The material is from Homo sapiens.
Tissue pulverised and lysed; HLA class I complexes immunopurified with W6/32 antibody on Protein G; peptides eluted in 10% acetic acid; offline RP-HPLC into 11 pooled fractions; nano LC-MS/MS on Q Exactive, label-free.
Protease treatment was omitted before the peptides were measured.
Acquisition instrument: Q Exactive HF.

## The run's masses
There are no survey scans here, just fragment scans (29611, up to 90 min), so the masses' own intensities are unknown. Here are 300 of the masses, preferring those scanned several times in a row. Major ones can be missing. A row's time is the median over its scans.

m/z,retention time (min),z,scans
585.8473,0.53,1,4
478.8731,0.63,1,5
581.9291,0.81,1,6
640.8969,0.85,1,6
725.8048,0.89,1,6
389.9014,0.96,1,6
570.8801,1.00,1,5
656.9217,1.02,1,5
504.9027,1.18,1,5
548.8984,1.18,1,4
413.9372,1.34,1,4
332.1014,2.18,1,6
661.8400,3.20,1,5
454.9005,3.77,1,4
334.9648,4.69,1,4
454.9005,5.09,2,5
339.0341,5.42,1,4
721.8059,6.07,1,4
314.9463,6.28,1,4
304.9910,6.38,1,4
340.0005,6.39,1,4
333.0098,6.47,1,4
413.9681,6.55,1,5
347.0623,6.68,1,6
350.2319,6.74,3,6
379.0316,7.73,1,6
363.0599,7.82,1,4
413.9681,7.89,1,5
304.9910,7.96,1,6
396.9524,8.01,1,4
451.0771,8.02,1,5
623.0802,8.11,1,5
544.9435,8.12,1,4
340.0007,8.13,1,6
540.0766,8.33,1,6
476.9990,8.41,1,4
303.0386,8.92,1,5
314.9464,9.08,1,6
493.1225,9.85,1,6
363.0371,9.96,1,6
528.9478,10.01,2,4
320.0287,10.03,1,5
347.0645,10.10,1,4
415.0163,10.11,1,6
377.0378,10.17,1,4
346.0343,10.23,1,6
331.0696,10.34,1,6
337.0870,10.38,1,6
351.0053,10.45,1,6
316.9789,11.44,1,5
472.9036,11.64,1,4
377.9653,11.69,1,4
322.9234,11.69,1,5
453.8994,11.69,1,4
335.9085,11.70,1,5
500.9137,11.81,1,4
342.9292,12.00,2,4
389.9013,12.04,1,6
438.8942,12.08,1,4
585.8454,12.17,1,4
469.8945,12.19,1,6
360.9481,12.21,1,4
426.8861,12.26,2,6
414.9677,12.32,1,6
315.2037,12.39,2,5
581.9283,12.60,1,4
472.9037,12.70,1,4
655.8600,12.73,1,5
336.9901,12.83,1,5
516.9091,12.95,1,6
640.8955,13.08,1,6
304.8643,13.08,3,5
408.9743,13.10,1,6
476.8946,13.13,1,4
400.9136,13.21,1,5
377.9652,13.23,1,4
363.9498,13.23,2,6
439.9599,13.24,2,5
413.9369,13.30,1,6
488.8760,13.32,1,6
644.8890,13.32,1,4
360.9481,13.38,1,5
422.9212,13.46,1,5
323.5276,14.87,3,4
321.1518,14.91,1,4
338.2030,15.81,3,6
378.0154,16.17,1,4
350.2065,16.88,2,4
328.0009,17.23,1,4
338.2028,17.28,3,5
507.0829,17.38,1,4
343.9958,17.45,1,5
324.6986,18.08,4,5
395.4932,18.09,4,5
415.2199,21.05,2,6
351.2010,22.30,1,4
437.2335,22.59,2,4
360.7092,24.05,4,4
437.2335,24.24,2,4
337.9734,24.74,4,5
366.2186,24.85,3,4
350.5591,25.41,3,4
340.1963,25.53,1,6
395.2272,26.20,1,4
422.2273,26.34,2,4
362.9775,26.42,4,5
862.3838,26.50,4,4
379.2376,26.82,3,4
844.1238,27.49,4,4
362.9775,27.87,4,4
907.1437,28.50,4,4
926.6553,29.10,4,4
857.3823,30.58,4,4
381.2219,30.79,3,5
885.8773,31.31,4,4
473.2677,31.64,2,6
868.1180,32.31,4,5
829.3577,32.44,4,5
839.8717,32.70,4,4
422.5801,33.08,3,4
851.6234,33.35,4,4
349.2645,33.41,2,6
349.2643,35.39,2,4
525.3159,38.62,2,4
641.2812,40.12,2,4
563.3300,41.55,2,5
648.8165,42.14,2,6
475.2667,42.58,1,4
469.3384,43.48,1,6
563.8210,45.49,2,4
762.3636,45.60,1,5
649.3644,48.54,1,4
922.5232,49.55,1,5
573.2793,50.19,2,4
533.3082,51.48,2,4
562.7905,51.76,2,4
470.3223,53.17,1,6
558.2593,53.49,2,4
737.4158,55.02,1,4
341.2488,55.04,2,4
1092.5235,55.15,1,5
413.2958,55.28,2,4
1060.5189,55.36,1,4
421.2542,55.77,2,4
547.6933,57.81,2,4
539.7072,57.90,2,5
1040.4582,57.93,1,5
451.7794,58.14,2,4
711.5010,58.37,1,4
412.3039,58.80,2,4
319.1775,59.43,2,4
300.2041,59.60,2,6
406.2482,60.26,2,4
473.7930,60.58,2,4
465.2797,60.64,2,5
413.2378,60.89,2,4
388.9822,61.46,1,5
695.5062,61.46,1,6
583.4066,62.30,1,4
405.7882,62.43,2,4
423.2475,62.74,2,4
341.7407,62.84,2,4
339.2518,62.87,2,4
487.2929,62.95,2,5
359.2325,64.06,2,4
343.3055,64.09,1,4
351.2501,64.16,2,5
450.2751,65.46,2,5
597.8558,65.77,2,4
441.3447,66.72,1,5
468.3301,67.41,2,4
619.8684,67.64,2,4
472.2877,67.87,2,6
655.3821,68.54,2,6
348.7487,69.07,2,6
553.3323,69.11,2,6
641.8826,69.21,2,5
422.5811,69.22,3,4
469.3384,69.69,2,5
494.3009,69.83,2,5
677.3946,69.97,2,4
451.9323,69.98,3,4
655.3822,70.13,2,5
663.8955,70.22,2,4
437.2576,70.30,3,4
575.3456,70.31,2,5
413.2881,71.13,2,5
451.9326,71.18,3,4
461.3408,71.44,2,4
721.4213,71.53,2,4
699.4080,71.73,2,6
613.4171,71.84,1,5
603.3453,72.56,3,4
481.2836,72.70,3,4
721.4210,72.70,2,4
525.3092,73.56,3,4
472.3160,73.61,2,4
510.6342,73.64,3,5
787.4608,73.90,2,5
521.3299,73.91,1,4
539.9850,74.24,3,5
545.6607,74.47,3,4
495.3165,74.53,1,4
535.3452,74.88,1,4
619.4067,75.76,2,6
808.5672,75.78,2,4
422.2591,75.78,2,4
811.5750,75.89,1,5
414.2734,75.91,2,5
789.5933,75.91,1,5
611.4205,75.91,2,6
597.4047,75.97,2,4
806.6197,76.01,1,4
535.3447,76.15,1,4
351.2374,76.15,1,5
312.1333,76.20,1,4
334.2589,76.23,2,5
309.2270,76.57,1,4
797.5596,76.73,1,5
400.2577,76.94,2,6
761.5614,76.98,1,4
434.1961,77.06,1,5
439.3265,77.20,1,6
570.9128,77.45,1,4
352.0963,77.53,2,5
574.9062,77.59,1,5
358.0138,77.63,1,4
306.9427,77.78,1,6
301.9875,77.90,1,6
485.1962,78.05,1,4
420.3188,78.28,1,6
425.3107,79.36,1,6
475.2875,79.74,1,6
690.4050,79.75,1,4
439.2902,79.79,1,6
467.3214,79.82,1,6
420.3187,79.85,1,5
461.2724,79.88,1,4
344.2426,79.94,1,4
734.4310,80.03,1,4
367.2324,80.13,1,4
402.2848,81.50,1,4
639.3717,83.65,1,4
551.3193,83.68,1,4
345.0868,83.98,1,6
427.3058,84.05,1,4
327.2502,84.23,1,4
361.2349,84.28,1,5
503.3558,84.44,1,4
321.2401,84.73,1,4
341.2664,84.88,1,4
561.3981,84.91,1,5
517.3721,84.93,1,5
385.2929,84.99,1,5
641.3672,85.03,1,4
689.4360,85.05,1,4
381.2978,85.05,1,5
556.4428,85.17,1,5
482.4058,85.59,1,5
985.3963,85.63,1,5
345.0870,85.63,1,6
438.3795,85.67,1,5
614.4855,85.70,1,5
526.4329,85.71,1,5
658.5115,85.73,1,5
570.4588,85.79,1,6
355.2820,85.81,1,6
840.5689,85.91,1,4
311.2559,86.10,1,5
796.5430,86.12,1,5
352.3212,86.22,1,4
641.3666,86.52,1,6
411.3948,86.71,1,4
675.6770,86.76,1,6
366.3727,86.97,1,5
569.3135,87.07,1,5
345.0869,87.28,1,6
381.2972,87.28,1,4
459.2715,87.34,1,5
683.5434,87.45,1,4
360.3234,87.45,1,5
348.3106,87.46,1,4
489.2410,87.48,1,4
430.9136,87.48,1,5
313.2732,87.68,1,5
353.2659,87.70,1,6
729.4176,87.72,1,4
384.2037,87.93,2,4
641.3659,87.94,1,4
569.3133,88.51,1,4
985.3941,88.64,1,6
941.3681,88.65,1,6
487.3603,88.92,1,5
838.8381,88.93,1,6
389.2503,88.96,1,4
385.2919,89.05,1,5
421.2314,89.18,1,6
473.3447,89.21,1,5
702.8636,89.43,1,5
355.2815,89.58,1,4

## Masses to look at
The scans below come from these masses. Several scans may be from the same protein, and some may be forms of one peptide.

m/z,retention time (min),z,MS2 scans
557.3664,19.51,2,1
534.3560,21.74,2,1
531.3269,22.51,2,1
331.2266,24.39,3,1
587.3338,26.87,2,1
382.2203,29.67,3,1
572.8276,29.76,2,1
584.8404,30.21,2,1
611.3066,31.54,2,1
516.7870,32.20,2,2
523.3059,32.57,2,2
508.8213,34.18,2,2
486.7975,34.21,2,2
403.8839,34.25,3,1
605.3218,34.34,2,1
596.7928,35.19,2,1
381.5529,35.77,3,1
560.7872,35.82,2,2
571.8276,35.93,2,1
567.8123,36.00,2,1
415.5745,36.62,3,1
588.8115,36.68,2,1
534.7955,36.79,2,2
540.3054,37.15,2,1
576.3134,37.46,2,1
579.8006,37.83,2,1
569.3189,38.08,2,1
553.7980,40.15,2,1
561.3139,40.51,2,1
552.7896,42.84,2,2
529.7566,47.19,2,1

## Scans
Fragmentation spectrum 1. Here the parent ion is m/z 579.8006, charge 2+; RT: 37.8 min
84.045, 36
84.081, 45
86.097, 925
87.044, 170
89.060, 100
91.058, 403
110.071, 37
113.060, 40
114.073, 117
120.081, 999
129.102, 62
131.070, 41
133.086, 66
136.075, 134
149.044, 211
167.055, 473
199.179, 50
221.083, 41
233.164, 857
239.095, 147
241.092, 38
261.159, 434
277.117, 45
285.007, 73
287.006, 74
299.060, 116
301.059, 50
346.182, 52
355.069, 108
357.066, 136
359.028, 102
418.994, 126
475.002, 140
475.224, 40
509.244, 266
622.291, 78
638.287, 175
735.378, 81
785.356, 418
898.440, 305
Top hit: FLIFEGNRY
Confidence: firm
Could also be: none
Source protein: Transcription elongation factor SPT5 (SUPT5H, O00267)
Explained peaks: 120.081 is Imm-F; 86.097 is Imm-L/I; 233.164 is a2; 261.159 is b2; 785.356 is y6; 898.440 is y7; 509.244 is y4; 638.287 is y5; 136.075 is Imm-Y; 277.117 is int(FE); 84.045 is Imm-E-H2O

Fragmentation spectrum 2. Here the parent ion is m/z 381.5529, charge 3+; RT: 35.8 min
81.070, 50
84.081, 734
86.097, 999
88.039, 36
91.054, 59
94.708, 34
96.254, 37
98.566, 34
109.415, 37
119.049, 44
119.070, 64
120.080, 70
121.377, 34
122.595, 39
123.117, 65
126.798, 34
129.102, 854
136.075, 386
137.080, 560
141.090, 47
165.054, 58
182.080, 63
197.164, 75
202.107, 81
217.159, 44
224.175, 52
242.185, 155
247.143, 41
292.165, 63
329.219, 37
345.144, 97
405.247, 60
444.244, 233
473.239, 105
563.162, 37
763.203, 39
Top hit: KLSDLLKYY
Confidence: firm
Could also be: none
Source protein: Sorting nexin-6 (SNX6, Q9UNH7)
Explained peaks: 86.097 is Imm-L/I; 84.081 is Imm-K-NH3; 136.075 is Imm-Y; 444.244 is b4; 242.185 is b2; 473.239 is y3; 345.144 is y2; 182.080 is y1; 405.247 is int(LKY); 224.175 is b2-H2O; 329.219 is b3; 88.039 is Imm-D

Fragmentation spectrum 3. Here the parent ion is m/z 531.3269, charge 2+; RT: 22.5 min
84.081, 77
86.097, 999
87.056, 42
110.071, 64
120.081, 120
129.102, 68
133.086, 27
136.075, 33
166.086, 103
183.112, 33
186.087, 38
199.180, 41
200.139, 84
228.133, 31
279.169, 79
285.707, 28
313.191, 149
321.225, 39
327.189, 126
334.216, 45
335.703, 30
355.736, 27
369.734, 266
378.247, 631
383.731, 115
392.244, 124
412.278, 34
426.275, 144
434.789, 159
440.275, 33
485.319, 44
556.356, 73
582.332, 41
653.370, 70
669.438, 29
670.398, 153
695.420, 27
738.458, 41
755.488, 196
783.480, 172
Top hit: RSKLANILF
Confidence: firm
Could also be: none
Source protein: Retinol dehydrogenase 14 (RDH14, Q9HBH5)
Explained peaks: 86.097 is Imm-L/I; 755.488 is a7; 783.480 is b7; 670.398 is b6; 327.189 is b6-NH3++; 392.244 is b7++; 120.081 is Imm-F; 383.731 is b7-NH3++; 166.086 is y1; 200.139 is int(NI-CO); 279.169 is y2; 84.081 is Imm-K-NH3; 556.356 is b5; 653.370 is b6-NH3; 485.319 is b4; 87.056 is Imm-N; 186.087 is int(AN); 440.275 is b8-NH3++; 228.133 is int(NI); 335.703 is b6++

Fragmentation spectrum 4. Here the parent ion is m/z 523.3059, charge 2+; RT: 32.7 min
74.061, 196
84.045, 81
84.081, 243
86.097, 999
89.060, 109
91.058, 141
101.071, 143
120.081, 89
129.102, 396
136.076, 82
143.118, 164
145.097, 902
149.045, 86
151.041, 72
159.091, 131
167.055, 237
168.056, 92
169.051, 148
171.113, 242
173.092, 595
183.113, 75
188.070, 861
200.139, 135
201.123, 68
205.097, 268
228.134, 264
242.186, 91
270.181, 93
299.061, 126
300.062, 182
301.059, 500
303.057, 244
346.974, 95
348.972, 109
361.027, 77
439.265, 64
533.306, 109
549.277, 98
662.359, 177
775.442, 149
Top hit: TALNIKTVW
Confidence: good
Could also be: none
Source protein: Amino acid transporter heavy chain SLC3A1 (SLC3A1, Q07837)
Explained peaks: 86.097 is Imm-L/I; 145.097 is a2; 173.092 is b2; 205.097 is y1; 84.081 is Imm-K-NH3; 74.061 is a1; 159.091 is Imm-W; 533.306 is y4

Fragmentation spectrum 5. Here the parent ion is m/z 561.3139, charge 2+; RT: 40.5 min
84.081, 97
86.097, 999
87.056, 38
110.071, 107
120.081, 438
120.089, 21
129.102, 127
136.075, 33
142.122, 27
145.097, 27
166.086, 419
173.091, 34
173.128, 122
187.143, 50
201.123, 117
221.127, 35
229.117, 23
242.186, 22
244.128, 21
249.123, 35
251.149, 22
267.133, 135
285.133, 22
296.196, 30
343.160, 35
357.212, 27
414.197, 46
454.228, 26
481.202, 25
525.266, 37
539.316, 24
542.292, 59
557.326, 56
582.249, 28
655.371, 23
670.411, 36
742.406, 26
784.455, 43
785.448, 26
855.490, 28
Top hit: ISIKDLNATF
Confidence: firm
Could also be: none
Source protein: Arf-GAP with dual PH domain-containing protein 2 (ADAP2, Q9NPF8)
Explained peaks: 86.097 is Imm-L/I; 120.081 is Imm-F; 166.086 is y1; 267.133 is y2; 173.128 is a2; 201.123 is b2; 84.081 is Imm-K-NH3; 557.326 is b5; 414.197 is int(DLNA); 784.455 is b7; 87.056 is Imm-N; 670.411 is b6; 343.160 is int(DLN); 249.123 is y2-H2O; 173.091 is int(AT); 296.196 is b3-H2O; 855.490 is b8; 145.097 is int(AT-CO); 357.212 is int(IKD); 539.316 is b5-H2O; 229.117 is int(DL); 242.186 is int(IK); 244.128 is int(KD)

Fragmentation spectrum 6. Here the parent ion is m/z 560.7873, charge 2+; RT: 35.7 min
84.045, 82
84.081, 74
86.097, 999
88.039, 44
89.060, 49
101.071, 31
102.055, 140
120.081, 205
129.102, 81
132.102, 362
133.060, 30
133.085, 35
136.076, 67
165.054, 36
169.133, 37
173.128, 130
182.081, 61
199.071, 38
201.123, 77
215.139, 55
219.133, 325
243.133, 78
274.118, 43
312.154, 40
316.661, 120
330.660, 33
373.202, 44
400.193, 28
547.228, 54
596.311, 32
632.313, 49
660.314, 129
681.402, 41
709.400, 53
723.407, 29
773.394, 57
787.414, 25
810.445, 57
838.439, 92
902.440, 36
Top hit: DQRM(+15.99)LLESL
Confidence: firm
Could also be: none
Source protein: F-box only protein 30 (FBXO30, Q8TB52)
Explained peaks: 86.097 is Imm-L/I; 132.102 is y1; 219.133 is y2; 102.055 is Imm-E; 660.314 is b5; 838.439 is b7-CH4SO; 84.045 is Imm-E-H2O; 243.133 is int(LE); 201.123 is y2-H2O; 773.394 is b6; 215.139 is int(LE-CO); 547.228 is b4; 709.400 is b6-CH4SO; 632.313 is a5; 88.039 is a1; 274.118 is b4++; 902.440 is b7; 330.660 is b5++; 596.311 is b5-CH4SO; 101.071 is Imm-Q; 400.193 is b3

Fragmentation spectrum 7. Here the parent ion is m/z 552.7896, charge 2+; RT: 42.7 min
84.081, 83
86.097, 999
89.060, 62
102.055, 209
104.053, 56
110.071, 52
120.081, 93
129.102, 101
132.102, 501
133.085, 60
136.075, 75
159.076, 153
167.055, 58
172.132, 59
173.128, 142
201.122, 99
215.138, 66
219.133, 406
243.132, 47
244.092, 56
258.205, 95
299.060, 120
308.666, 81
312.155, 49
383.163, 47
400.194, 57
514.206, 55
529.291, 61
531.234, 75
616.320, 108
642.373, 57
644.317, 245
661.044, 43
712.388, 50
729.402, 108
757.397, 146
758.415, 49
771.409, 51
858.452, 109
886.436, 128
Against scan 6, the neutral mass is about 16.00 Da lighter. The peaks in common include scan 6's b3, y1 and y2. Shifted by that mass: that scan's b4 to 531.234, b5 to 644.317, b6 to 757.397, b7 to 886.436.
Top hit: DQRMLLESL
Confidence: firm
Could also be: none
Source protein: F-box only protein 30 (FBXO30, Q8TB52)
Explained peaks: 86.097 is Imm-L/I; 132.102 is y1; 219.133 is y2; 644.317 is b5; 102.055 is Imm-E; 757.397 is b6; 886.436 is b7; 858.452 is a7; 616.320 is a5; 729.402 is a6; 201.122 is y2-H2O; 531.234 is b4; 215.138 is int(LE-CO); 529.291 is int(QRML); 400.194 is b3; 244.092 is b2; 104.053 is Imm-M; 514.206 is b4-NH3; 383.163 is b3-NH3; 243.132 is int(LE)

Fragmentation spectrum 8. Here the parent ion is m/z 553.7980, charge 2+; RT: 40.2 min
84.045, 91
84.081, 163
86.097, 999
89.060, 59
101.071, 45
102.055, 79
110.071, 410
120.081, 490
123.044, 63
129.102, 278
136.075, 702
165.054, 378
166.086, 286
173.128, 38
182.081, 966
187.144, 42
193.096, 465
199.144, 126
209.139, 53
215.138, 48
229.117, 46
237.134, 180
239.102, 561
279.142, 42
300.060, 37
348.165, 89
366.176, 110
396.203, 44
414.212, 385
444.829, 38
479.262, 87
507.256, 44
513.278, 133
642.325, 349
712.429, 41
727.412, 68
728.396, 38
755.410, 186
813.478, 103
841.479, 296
Top hit: YIHVELIGY
Confidence: firm
Could also be: none
Source protein: E3 ubiquitin-protein ligase HERC2 (HERC2, O95714)
Explained peaks: 86.097 is Imm-L/I; 182.081 is y1; 136.075 is Imm-Y; 239.102 is y2; 110.071 is Imm-H; 414.212 is b3; 642.325 is b5; 755.410 is b6; 237.134 is int(HV); 513.278 is b4; 366.176 is int(HVE); 84.045 is Imm-E-H2O; 348.165 is int(HVE-H2O); 479.262 is int(IHVE); 102.055 is Imm-E; 727.412 is a6; 209.139 is int(HV-CO); 229.117 is int(VE); 396.203 is b3-H2O

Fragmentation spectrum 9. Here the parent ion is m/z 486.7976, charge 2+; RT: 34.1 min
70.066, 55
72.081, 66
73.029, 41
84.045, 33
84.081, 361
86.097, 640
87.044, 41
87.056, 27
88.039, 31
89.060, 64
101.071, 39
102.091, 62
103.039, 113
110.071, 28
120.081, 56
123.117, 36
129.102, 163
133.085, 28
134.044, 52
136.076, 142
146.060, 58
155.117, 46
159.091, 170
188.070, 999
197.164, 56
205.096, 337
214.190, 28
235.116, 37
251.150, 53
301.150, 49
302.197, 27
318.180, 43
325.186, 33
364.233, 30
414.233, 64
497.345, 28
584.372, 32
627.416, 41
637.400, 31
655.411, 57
Top hit: KILAASALW
Confidence: firm
Could also be: none
Source protein: Triggering receptor expressed on myeloid cells 2 (TREM2, Q9NZC2)
Explained peaks: 86.097 is Imm-L/I; 84.081 is Imm-K-NH3; 205.096 is y1; 159.091 is Imm-W; 655.411 is b7; 301.150 is int(AASA); 318.180 is y2; 627.416 is a7; 584.372 is b6; 637.400 is b7-H2O; 497.345 is b5; 214.190 is a2

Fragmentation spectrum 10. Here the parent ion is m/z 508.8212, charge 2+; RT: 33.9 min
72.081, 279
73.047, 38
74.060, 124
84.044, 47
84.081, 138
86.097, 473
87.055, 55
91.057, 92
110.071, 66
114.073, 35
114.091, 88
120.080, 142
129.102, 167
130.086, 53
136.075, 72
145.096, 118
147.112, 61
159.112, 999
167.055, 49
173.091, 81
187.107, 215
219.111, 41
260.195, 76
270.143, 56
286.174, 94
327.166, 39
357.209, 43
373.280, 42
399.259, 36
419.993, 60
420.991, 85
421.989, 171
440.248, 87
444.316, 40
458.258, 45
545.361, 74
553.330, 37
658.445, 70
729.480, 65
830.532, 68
Top hit: SVTALTAILK
Confidence: firm
Could also be: none
Source protein: ATP-binding cassette sub-family A member 2 (ABCA2, Q9BZC7)
Explained peaks: 159.112 is a2; 86.097 is Imm-L/I; 72.081 is Imm-V; 187.107 is b2; 129.102 is y1-H2O; 84.081 is Imm-K-NH3; 74.060 is Imm-T; 145.096 is int(TA-CO); 286.174 is int(TAL); 173.091 is int(TA); 260.195 is y2; 545.361 is y5; 658.445 is y6; 830.532 is y8; 729.480 is y7; 147.112 is y1; 270.143 is b3-H2O; 130.086 is y1-NH3; 357.209 is int(ALTA); 373.280 is y3; 444.316 is y4; 399.259 is int(LTAI)

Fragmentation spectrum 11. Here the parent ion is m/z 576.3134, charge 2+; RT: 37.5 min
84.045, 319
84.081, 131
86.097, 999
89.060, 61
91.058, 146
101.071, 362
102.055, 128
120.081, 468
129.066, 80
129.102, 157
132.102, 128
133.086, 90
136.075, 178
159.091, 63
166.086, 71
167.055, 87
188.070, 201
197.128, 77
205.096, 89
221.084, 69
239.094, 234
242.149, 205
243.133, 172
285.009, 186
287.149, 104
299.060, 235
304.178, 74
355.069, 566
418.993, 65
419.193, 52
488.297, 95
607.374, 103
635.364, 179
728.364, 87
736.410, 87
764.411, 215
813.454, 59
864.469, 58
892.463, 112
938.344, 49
Top hit: FRIAFEQQL
Confidence: firm
Could also be: none
Source protein: Coiled-coil domain-containing protein 125 (CCDC125, Q86Z20)
Explained peaks: 86.097 is Imm-L/I; 120.081 is Imm-F; 101.071 is Imm-Q; 84.045 is Imm-E-H2O; 764.411 is b6; 242.149 is y2-H2O; 635.364 is b5; 243.133 is y2-NH3; 132.102 is y1; 102.055 is Imm-E; 892.463 is b7; 287.149 is b2-NH3; 607.374 is a5; 488.297 is b4; 736.410 is a6; 304.178 is b2; 864.469 is a7

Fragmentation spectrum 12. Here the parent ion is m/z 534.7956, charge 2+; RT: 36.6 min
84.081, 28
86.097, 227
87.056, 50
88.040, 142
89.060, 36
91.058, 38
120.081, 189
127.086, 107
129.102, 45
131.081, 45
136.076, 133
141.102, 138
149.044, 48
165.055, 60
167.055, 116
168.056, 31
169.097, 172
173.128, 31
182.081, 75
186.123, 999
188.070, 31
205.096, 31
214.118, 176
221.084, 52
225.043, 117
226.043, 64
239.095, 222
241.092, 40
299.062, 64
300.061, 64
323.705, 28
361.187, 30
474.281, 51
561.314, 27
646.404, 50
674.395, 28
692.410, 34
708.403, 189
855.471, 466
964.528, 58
Top hit: NVFGLRSIY
Confidence: good
Could also be: none
Source protein: ER membrane protein complex subunit 3 (EMC3, Q9P0I2)
Explained peaks: 186.123 is a2; 855.471 is y7; 86.097 is Imm-L/I; 120.081 is Imm-F; 708.403 is y6; 214.118 is b2; 136.076 is Imm-Y; 182.081 is y1; 474.281 is int(FGLR); 87.056 is a1; 205.096 is int(FG); 361.187 is b3

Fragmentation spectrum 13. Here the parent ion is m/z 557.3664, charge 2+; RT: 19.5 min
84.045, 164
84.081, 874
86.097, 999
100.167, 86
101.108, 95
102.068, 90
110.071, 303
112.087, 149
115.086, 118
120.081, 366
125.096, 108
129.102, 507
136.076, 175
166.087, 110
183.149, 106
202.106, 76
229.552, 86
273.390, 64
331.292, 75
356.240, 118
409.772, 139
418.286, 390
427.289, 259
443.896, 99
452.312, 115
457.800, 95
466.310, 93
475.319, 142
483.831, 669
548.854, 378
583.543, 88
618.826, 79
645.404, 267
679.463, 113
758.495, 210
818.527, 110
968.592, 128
Top hit: KARLPLRLF
Confidence: firm
Could also be: none
Source protein: Stearoyl-CoA desaturase (SCD, O00767)
Explained peaks: 86.097 is Imm-L/I; 84.081 is Imm-K-NH3; 418.286 is b7++; 548.854 is parent-NH3++; 120.081 is Imm-F; 645.404 is y5; 758.495 is y6; 112.087 is Imm-R-NH3; 409.772 is b7-NH3++; 356.240 is b3; 679.463 is b6; 166.087 is y1; 457.800 is y7++; 101.108 is a1; 466.310 is b8-NH3++

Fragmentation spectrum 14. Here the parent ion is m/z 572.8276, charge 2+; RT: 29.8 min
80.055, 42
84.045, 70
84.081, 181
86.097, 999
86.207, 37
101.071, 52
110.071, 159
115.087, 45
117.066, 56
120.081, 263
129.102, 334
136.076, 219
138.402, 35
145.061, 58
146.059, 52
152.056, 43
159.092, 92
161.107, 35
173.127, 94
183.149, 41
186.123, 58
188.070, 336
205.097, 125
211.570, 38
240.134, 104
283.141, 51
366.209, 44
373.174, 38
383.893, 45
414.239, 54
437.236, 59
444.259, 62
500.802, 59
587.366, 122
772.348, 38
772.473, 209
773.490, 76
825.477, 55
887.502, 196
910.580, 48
Top hit: GSLDGKLRLW
Confidence: firm
Could also be: none
Source protein: WD repeat-containing protein 44 (WDR44, Q5JSH3)
Explained peaks: 86.097 is Imm-L/I; 772.473 is y6; 887.502 is y7; 84.081 is Imm-K-NH3; 205.097 is y1; 587.366 is y4; 240.134 is b3-H2O; 159.092 is Imm-W; 444.259 is y7++; 500.802 is y8++; 145.061 is b2; 186.123 is int(GK); 117.066 is a2; 414.239 is b8++; 373.174 is b4

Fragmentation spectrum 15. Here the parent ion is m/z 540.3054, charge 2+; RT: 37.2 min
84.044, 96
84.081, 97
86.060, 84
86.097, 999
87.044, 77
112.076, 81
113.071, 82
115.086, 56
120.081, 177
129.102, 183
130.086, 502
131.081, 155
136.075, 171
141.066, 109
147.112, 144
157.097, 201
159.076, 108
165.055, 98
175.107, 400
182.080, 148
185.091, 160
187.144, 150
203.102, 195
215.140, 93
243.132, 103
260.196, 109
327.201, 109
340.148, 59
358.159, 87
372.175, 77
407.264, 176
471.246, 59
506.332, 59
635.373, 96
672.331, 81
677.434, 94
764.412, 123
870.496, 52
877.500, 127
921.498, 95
Top hit: TTLEEVFLK
Confidence: firm
Could also be: none
Source protein: ATP-binding cassette sub-family A member 2 (ABCA2, Q9BZC7)
Explained peaks: 86.097 is Imm-L/I; 130.086 is y1-NH3; 175.107 is a2; 203.102 is b2; 129.102 is y1-H2O; 120.081 is Imm-F; 407.264 is y3; 185.091 is b2-H2O; 187.144 is int(TL-CO); 147.112 is y1; 877.500 is y7; 764.412 is y6; 260.196 is y2; 243.132 is int(LE); 84.081 is Imm-K-NH3; 635.373 is y5; 84.044 is Imm-E-H2O; 215.140 is int(TL); 358.159 is int(EEV); 372.175 is int(LEE); 340.148 is int(EEV-H2O); 506.332 is y4; 471.246 is int(LEEV)

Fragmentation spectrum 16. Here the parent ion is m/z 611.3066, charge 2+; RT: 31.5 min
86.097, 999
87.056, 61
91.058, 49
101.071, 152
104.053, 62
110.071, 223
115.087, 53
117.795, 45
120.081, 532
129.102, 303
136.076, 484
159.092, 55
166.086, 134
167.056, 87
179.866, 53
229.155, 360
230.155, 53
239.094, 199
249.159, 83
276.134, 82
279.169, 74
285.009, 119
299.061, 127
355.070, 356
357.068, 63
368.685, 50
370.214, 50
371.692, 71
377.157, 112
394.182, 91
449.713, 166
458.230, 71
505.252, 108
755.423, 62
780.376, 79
Top hit: (-17.03)-QQHKFQYIF
Confidence: fair
Could also be: none
Source protein: Exocyst complex component 4 (EXOC4, Q96A65), if the peptide is right
Explained peaks: 86.097 is Imm-L/I; 120.081 is Imm-F; 136.076 is Imm-Y; 110.071 is Imm-H; 101.071 is Imm-Q; 166.086 is y1; 377.157 is b3; 505.252 is b4; 276.134 is int(FQ); 780.376 is b6; 279.169 is y2

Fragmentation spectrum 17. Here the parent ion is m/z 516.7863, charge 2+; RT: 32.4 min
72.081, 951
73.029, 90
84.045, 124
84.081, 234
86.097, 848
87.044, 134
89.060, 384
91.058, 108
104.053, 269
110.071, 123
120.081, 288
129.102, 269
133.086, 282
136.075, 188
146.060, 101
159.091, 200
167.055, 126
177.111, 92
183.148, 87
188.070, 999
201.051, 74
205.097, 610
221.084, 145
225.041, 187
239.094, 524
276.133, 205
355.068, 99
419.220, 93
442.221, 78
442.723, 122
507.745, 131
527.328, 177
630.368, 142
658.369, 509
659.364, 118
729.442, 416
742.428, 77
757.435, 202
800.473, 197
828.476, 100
Top hit: RAVTVMVAW
Confidence: firm
Could also be: none
Source protein: E3 ubiquitin-protein ligase MARCHF6 (MARCHF6, O60337)
Explained peaks: 72.081 is Imm-V; 205.097 is y1; 658.369 is b6; 729.442 is a7; 104.053 is Imm-M; 276.133 is y2; 757.435 is b7; 159.091 is Imm-W; 527.328 is b5; 828.476 is b8

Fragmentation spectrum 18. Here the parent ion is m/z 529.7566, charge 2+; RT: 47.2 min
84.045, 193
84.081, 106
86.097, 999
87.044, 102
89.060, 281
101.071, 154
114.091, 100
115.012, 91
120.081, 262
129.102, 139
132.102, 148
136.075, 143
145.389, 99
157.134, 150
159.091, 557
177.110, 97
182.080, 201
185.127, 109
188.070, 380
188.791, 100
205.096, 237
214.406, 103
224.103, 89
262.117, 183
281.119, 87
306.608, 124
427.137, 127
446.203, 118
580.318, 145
Top hit: LAWQNPSGW
Confidence: firm
Could also be: none
Source protein: Melanoma-associated antigen D1 (MAGED1, Q9Y5V3)
Explained peaks: 86.097 is Imm-L/I; 159.091 is Imm-W; 205.096 is y1; 84.045 is Imm-Q-NH3; 262.117 is y2; 101.071 is Imm-Q; 157.134 is a2; 446.203 is y4; 185.127 is b2

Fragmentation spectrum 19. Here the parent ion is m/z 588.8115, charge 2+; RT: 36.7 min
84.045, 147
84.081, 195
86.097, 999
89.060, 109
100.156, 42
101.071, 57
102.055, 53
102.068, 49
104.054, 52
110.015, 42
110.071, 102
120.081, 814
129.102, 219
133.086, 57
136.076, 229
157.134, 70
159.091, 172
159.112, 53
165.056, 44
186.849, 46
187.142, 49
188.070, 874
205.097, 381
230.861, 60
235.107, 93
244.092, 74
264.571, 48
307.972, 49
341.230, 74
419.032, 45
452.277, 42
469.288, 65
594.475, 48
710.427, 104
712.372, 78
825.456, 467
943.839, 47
Top hit: LARQLQDFW
Confidence: firm
Could also be: none
Source protein: Sorting nexin-21 (SNX21, Q969T3)
Explained peaks: 86.097 is Imm-L/I; 120.081 is Imm-F; 825.456 is b7; 205.097 is y1; 159.091 is Imm-W; 84.045 is Imm-Q-NH3; 710.427 is b6; 244.092 is int(QD); 341.230 is b3; 157.134 is a2; 469.288 is b4; 101.071 is Imm-Q

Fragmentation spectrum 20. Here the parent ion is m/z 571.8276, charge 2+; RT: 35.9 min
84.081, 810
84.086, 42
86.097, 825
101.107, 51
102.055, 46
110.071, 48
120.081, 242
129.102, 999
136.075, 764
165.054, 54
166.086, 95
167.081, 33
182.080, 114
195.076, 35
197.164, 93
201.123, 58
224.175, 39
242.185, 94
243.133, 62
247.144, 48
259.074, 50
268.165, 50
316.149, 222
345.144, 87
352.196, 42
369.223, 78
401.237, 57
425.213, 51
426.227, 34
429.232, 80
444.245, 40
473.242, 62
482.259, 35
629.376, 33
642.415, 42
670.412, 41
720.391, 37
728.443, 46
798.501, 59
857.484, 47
The same neutral mass as scan 2, at another charge and at about the same time. Recurring here: scan 2's b2, b4, y1, y2 and y3.
Top hit: KLSDLLKYY
Confidence: firm
Could also be: none
Source protein: Sorting nexin-6 (SNX6, Q9UNH7)
Explained peaks: 86.097 is Imm-L/I; 84.081 is Imm-K-NH3; 136.075 is Imm-Y; 316.149 is int(LSD); 182.080 is y1; 242.185 is b2; 345.144 is y2; 429.232 is int(LSDL); 473.242 is y3; 798.501 is b7; 101.107 is a1; 642.415 is a6; 670.412 is b6; 444.245 is b4; 224.175 is b2-H2O

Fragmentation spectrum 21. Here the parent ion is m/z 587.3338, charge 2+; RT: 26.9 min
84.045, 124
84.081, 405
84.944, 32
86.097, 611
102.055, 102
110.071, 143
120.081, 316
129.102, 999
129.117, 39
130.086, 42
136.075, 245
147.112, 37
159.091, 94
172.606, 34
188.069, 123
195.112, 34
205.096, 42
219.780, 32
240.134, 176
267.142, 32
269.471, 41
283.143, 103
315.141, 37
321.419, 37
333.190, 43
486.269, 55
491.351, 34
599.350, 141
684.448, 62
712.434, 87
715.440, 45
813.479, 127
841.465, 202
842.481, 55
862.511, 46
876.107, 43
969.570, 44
Top hit: RSLELLEKW
Confidence: firm
Could also be: none
Source protein: Anaphase-promoting complex subunit 2 (ANAPC2, Q9UJX6)
Explained peaks: 86.097 is Imm-L/I; 84.081 is Imm-K-NH3; 841.465 is b7; 599.350 is b5; 813.479 is a7; 84.045 is Imm-E-H2O; 102.055 is Imm-E; 159.091 is Imm-W; 712.434 is b6; 486.269 is b4; 969.570 is b8; 333.190 is y2; 205.096 is y1

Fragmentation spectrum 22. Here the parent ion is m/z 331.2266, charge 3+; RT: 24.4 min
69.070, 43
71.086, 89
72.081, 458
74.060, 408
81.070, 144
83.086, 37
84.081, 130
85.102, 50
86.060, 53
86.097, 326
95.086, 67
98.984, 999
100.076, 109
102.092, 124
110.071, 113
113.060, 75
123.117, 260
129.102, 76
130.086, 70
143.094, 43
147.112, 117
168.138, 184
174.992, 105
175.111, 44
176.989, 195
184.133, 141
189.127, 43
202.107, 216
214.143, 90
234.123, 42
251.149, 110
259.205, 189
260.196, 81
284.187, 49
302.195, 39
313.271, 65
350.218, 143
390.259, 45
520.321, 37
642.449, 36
Top hit: VLHVLGILK
Confidence: good
Could also be: none
Source protein: NFX1-type zinc finger-containing protein 1 (ZNFX1, Q9P2E3)
Explained peaks: 72.081 is Imm-V; 74.060 is y1++; 86.097 is Imm-L/I; 350.218 is b3; 84.081 is Imm-K-NH3; 147.112 is y1; 110.071 is Imm-H; 260.196 is y2; 129.102 is y1-H2O; 130.086 is y1-NH3; 390.259 is y7++; 642.449 is y6

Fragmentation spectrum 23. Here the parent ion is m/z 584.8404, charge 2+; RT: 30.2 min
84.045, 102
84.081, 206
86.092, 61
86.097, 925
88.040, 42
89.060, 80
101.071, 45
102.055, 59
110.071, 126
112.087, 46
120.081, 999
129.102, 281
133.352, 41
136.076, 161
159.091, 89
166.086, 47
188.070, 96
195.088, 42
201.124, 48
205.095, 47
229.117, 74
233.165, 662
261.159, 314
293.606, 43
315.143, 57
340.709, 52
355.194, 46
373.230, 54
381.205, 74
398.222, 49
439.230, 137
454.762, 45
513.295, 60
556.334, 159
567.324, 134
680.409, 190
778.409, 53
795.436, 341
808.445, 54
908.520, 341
Top hit: FLIDLKTRY
Confidence: firm
Could also be: none
Source protein: Cyclin-H (CCNH, P51946)
Explained peaks: 120.081 is Imm-F; 86.097 is Imm-L/I; 233.165 is a2; 908.520 is y7; 795.436 is y6; 261.159 is b2; 84.081 is Imm-K-NH3; 680.409 is y5; 136.076 is Imm-Y; 439.230 is y3; 567.324 is y4; 229.117 is int(ID); 778.409 is y6-NH3; 340.709 is y5++; 398.222 is y6++; 201.124 is int(ID-CO); 112.087 is Imm-R-NH3; 454.762 is y7++; 88.040 is Imm-D

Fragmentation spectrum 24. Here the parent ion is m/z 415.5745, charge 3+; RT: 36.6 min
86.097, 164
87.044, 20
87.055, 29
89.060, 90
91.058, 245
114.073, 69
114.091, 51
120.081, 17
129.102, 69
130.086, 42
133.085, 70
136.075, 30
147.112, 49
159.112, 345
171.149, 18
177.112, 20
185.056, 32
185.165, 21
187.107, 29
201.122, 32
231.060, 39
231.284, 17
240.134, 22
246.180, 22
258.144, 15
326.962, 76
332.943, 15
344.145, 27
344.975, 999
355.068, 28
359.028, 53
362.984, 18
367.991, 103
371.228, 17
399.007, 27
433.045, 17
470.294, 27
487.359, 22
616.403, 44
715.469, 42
Top hit: SVDDLVEKLVK
Confidence: firm
Could also be: none
Source protein: N-acetylglucosamine-6-sulfatase (GNS, P15586)
Explained peaks: 159.112 is a2; 86.097 is Imm-L/I; 129.102 is y1-H2O; 147.112 is y1; 616.403 is y5; 130.086 is y1-NH3; 715.469 is y6; 187.107 is b2; 470.294 is int(LVEK); 344.145 is int(DDL); 246.180 is y2; 487.359 is y4; 371.228 is int(EKL)

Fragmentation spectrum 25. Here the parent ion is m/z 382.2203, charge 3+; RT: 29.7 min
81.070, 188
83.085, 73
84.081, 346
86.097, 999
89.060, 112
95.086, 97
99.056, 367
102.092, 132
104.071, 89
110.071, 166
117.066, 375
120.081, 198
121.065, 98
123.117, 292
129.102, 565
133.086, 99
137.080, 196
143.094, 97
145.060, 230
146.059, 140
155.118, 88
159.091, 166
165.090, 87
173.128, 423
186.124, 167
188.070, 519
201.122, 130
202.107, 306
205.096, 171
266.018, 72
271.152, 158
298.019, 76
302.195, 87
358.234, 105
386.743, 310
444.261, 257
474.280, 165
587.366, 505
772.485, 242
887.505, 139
The same neutral mass as scan 14, in a different charge state and at about the same time. The peaks in common include that scan's b2, y1, y4, y6, y7 and y7++.
Top hit: GSLDGKLRLW
Confidence: firm
Could also be: none
Source protein: WD repeat-containing protein 44 (WDR44, Q5JSH3)
Explained peaks: 86.097 is Imm-L/I; 587.366 is y4; 173.128 is int(SL-CO); 117.066 is a2; 84.081 is Imm-K-NH3; 386.743 is y6++; 444.261 is y7++; 772.485 is y6; 145.060 is b2; 205.096 is y1; 186.124 is int(GK); 159.091 is Imm-W; 474.280 is y3; 887.505 is y7; 201.122 is int(SL); 358.234 is y5++

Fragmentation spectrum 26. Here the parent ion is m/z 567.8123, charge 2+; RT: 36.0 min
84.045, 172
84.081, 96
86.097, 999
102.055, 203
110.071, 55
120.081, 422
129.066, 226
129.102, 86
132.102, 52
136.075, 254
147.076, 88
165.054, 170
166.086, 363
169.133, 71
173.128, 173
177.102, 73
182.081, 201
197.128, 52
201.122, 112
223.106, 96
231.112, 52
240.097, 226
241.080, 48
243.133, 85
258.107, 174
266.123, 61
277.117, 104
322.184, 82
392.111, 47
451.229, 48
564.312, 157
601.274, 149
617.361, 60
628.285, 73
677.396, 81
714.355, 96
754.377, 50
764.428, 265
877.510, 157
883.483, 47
Top hit: EQISIIERF
Confidence: firm
Could also be: none
Source protein: Tyrosine-protein kinase BTK (BTK, Q06187)
Explained peaks: 86.097 is Imm-L/I; 120.081 is Imm-F; 166.086 is y1; 764.428 is y6; 240.097 is b2-H2O; 102.055 is a1; 258.107 is b2; 173.128 is int(IS-CO); 84.045 is Imm-E-H2O; 564.312 is y4; 877.510 is y7; 201.122 is int(IS); 243.133 is int(IE); 322.184 is y2; 677.396 is y5; 451.229 is y3; 241.080 is b2-NH3

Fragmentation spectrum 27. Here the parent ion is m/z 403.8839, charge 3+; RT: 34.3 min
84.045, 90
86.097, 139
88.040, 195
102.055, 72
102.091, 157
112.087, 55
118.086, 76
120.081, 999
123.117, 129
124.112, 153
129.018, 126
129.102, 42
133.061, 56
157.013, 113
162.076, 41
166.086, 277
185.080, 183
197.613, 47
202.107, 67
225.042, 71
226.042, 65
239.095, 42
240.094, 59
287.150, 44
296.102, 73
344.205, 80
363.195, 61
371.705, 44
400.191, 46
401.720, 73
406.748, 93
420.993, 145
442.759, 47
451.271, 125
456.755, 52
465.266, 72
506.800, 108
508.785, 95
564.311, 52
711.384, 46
Top hit: DQRVFRLEF
Confidence: firm
Could also be: none
Source protein: RNA polymerase-associated protein RTF1 homolog (RTF1, Q92541)
Explained peaks: 120.081 is Imm-F; 166.086 is y1; 88.040 is a1; 86.097 is Imm-L/I; 84.045 is Imm-E-H2O; 401.720 is b6++; 102.055 is Imm-E; 112.087 is Imm-R-NH3; 564.311 is y4; 711.384 is y5; 400.191 is b3

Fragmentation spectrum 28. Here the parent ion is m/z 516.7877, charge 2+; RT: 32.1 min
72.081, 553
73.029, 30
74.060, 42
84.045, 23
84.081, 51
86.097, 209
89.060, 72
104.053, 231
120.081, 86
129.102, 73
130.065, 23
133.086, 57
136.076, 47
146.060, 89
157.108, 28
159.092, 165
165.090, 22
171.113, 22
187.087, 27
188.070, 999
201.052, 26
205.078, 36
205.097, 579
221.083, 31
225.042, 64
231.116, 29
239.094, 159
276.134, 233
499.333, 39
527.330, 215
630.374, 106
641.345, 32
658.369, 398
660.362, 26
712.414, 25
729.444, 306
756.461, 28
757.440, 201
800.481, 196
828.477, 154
The same precursor as scan 17 and at about the same time. Recurring here: scan 17's b5, b6, b7, b8, y1 and y2.
Top hit: RAVTVMVAW
Confidence: firm
Could also be: none
Source protein: E3 ubiquitin-protein ligase MARCHF6 (MARCHF6, O60337)
Explained peaks: 205.097 is y1; 72.081 is Imm-V; 658.369 is b6; 729.444 is a7; 276.134 is y2; 104.053 is Imm-M; 527.330 is b5; 757.440 is b7; 800.481 is a8; 159.092 is Imm-W; 828.477 is b8; 630.374 is a6; 74.060 is Imm-T; 499.333 is a5; 641.345 is b6-NH3; 231.116 is int(VM); 187.087 is y1-H2O; 171.113 is int(AV)

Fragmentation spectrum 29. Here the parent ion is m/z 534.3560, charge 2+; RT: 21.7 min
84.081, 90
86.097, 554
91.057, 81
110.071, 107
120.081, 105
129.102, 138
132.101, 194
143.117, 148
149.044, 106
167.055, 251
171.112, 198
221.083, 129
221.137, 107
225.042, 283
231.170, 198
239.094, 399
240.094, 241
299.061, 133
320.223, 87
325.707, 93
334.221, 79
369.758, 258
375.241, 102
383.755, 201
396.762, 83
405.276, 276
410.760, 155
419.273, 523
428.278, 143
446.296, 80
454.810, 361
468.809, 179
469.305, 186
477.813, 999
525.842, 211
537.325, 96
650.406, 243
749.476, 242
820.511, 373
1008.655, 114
Top hit: RQRLLVAVL
Confidence: firm
Could also be: none
Source protein: Chondroitin sulfate synthase 2 (CHPF, Q8IZ52)
Explained peaks: 86.097 is Imm-L/I; 419.273 is b7++; 820.511 is b7-NH3; 650.406 is b5-NH3; 749.476 is b6-NH3; 525.842 is parent-NH3++; 383.755 is b6++; 231.170 is y2; 171.112 is int(VA); 132.101 is y1; 468.809 is b8++; 410.760 is b7-NH3++; 143.117 is int(VA-CO); 375.241 is b6-NH3++; 537.325 is b4-NH3; 325.707 is b5-NH3++; 334.221 is b5++

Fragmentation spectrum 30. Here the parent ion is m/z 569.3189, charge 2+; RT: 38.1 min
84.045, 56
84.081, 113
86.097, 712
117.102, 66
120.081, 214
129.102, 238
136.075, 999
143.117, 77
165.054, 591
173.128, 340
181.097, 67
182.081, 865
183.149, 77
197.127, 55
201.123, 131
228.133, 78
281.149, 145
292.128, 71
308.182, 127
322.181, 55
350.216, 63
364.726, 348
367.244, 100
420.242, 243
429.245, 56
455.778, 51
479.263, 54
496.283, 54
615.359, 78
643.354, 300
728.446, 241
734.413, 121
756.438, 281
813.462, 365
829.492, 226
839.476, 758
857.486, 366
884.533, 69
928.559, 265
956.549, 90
Top hit: PLREFLTVY
Confidence: firm
Could also be: none
Source protein: Exocyst complex component 4 (EXOC4, Q96A65)
Explained peaks: 136.075 is Imm-Y; 182.081 is y1; 839.476 is b7-H2O; 86.097 is Imm-L/I; 857.486 is b7; 173.128 is int(TV-CO); 643.354 is b5; 756.438 is b6; 928.559 is a8; 420.242 is b7-H2O++; 728.446 is a6; 829.492 is a7; 120.081 is Imm-F; 281.149 is y2; 201.123 is int(TV); 367.244 is b3; 956.549 is b8; 615.359 is a5; 183.149 is a2; 350.216 is b3-NH3; 84.045 is Imm-E-H2O; 429.245 is b7++; 322.181 is b5++; 496.283 is b4; 479.263 is b4-NH3

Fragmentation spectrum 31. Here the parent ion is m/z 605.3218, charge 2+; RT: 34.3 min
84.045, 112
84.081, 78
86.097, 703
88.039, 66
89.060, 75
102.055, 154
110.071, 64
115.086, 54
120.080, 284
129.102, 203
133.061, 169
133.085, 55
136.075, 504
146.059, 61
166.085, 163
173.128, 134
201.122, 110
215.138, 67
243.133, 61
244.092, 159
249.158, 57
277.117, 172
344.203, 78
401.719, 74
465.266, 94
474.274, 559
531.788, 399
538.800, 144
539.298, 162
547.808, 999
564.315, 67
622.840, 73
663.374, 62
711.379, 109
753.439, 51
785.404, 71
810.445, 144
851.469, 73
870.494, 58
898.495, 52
Same neutral mass as scan 27, in a different charge state and at about the same time. The peaks in common include scan 27's b6++, y1, y4 and y5.
Top hit: DQRVFRLEF
Confidence: firm
Could also be: none
Source protein: RNA polymerase-associated protein RTF1 homolog (RTF1, Q92541)
Explained peaks: 547.808 is y8++; 86.097 is Imm-L/I; 120.080 is Imm-F; 277.117 is y2-H2O; 166.085 is y1; 539.298 is y8-NH3++; 244.092 is b2; 102.055 is Imm-E; 538.800 is y8-H2O++; 810.445 is y6; 84.045 is Imm-E-H2O; 711.379 is y5; 401.719 is b6++; 785.404 is b6-NH3; 564.315 is y4; 215.138 is int(LE-CO); 88.039 is a1; 243.133 is int(LE); 898.495 is b7-NH3

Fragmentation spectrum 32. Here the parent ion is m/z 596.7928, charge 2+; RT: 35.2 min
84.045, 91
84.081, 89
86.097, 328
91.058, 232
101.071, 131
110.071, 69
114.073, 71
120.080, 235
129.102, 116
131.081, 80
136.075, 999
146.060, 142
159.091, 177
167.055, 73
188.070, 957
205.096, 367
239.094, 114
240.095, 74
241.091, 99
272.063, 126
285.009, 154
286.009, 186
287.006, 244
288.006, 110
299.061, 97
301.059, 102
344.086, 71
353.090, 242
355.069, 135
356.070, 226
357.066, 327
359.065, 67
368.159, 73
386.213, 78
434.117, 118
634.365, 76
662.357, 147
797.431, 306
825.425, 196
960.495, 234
Top hit: SAARLYYYW
Confidence: firm
Could also be: none
Source protein: DNA dC->dU-editing enzyme APOBEC-3F (APOBEC3F, Q8IUX4) (or a close relative)
Explained peaks: 136.075 is Imm-Y; 205.096 is y1; 86.097 is Imm-L/I; 797.431 is a7; 825.425 is b7; 159.091 is Imm-W; 662.357 is b6; 131.081 is a2; 386.213 is b4; 634.365 is a6; 368.159 is y2

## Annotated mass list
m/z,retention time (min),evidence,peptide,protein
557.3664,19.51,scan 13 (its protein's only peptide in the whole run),KARLPLRLF,SCD (rests on one peptide)
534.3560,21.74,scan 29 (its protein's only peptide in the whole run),RQRLLVAVL,CHPF (rests on one peptide)
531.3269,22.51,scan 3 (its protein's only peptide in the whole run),RSKLANILF,RDH14 (rests on one peptide)
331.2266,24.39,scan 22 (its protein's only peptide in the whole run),VLHVLGILK,ZNFX1 (rests on one peptide)
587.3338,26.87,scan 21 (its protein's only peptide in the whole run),RSLELLEKW,ANAPC2 (rests on one peptide)
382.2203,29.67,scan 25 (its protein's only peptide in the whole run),GSLDGKLRLW,WDR44 (rests on one peptide)
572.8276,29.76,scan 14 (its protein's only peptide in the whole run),GSLDGKLRLW,WDR44 (rests on one peptide)
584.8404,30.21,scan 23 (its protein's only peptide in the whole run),FLIDLKTRY,CCNH (rests on one peptide)
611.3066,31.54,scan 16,(-17.03)-QQHKFQYIF (uncertain),"EXOC4, if the peptide is right"
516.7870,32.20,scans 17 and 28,RAVTVMVAW,MARCHF6
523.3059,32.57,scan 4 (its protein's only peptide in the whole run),TALNIKTVW,SLC3A1 (rests on one peptide)
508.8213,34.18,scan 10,SVTALTAILK,ABCA2
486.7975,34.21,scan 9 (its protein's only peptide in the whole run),KILAASALW,TREM2 (rests on one peptide)
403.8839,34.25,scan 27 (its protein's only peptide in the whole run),DQRVFRLEF,RTF1 (rests on one peptide)
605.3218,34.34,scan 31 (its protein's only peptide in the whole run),DQRVFRLEF,RTF1 (rests on one peptide)
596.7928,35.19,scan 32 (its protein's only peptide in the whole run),SAARLYYYW,APOBEC3F (or a close relative) (rests on one peptide)
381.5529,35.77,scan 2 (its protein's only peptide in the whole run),KLSDLLKYY,SNX6 (rests on one peptide)
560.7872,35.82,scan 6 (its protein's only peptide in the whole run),DQRM(+15.99)LLESL,FBXO30 (rests on one peptide)
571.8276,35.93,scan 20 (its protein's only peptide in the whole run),KLSDLLKYY,SNX6 (rests on one peptide)
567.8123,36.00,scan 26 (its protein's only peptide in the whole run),EQISIIERF,BTK (rests on one peptide)
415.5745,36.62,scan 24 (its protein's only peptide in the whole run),SVDDLVEKLVK,GNS (rests on one peptide)
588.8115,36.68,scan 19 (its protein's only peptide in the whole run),LARQLQDFW,SNX21 (rests on one peptide)
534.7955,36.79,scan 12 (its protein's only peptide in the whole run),NVFGLRSIY,EMC3 (rests on one peptide)
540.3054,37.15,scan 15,TTLEEVFLK,ABCA2
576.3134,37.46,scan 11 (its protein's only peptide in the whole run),FRIAFEQQL,CCDC125 (rests on one peptide)
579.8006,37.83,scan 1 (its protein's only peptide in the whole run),FLIFEGNRY,SUPT5H (rests on one peptide)
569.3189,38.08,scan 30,PLREFLTVY,EXOC4
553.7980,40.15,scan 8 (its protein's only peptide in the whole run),YIHVELIGY,HERC2 (rests on one peptide)
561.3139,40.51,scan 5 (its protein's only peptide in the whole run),ISIKDLNATF,ADAP2 (rests on one peptide)
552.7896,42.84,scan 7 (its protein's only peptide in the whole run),DQRMLLESL,FBXO30 (rests on one peptide)
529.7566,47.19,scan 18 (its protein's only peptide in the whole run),LAWQNPSGW,MAGED1 (rests on one peptide)

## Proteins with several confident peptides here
- Scans 10 and 15: 2 peptides of ATP-binding cassette sub-family A member 2 (ABCA2, Q9BZC7). These scans cover residues 763-772 and 1312-1320 of its 2435 residues.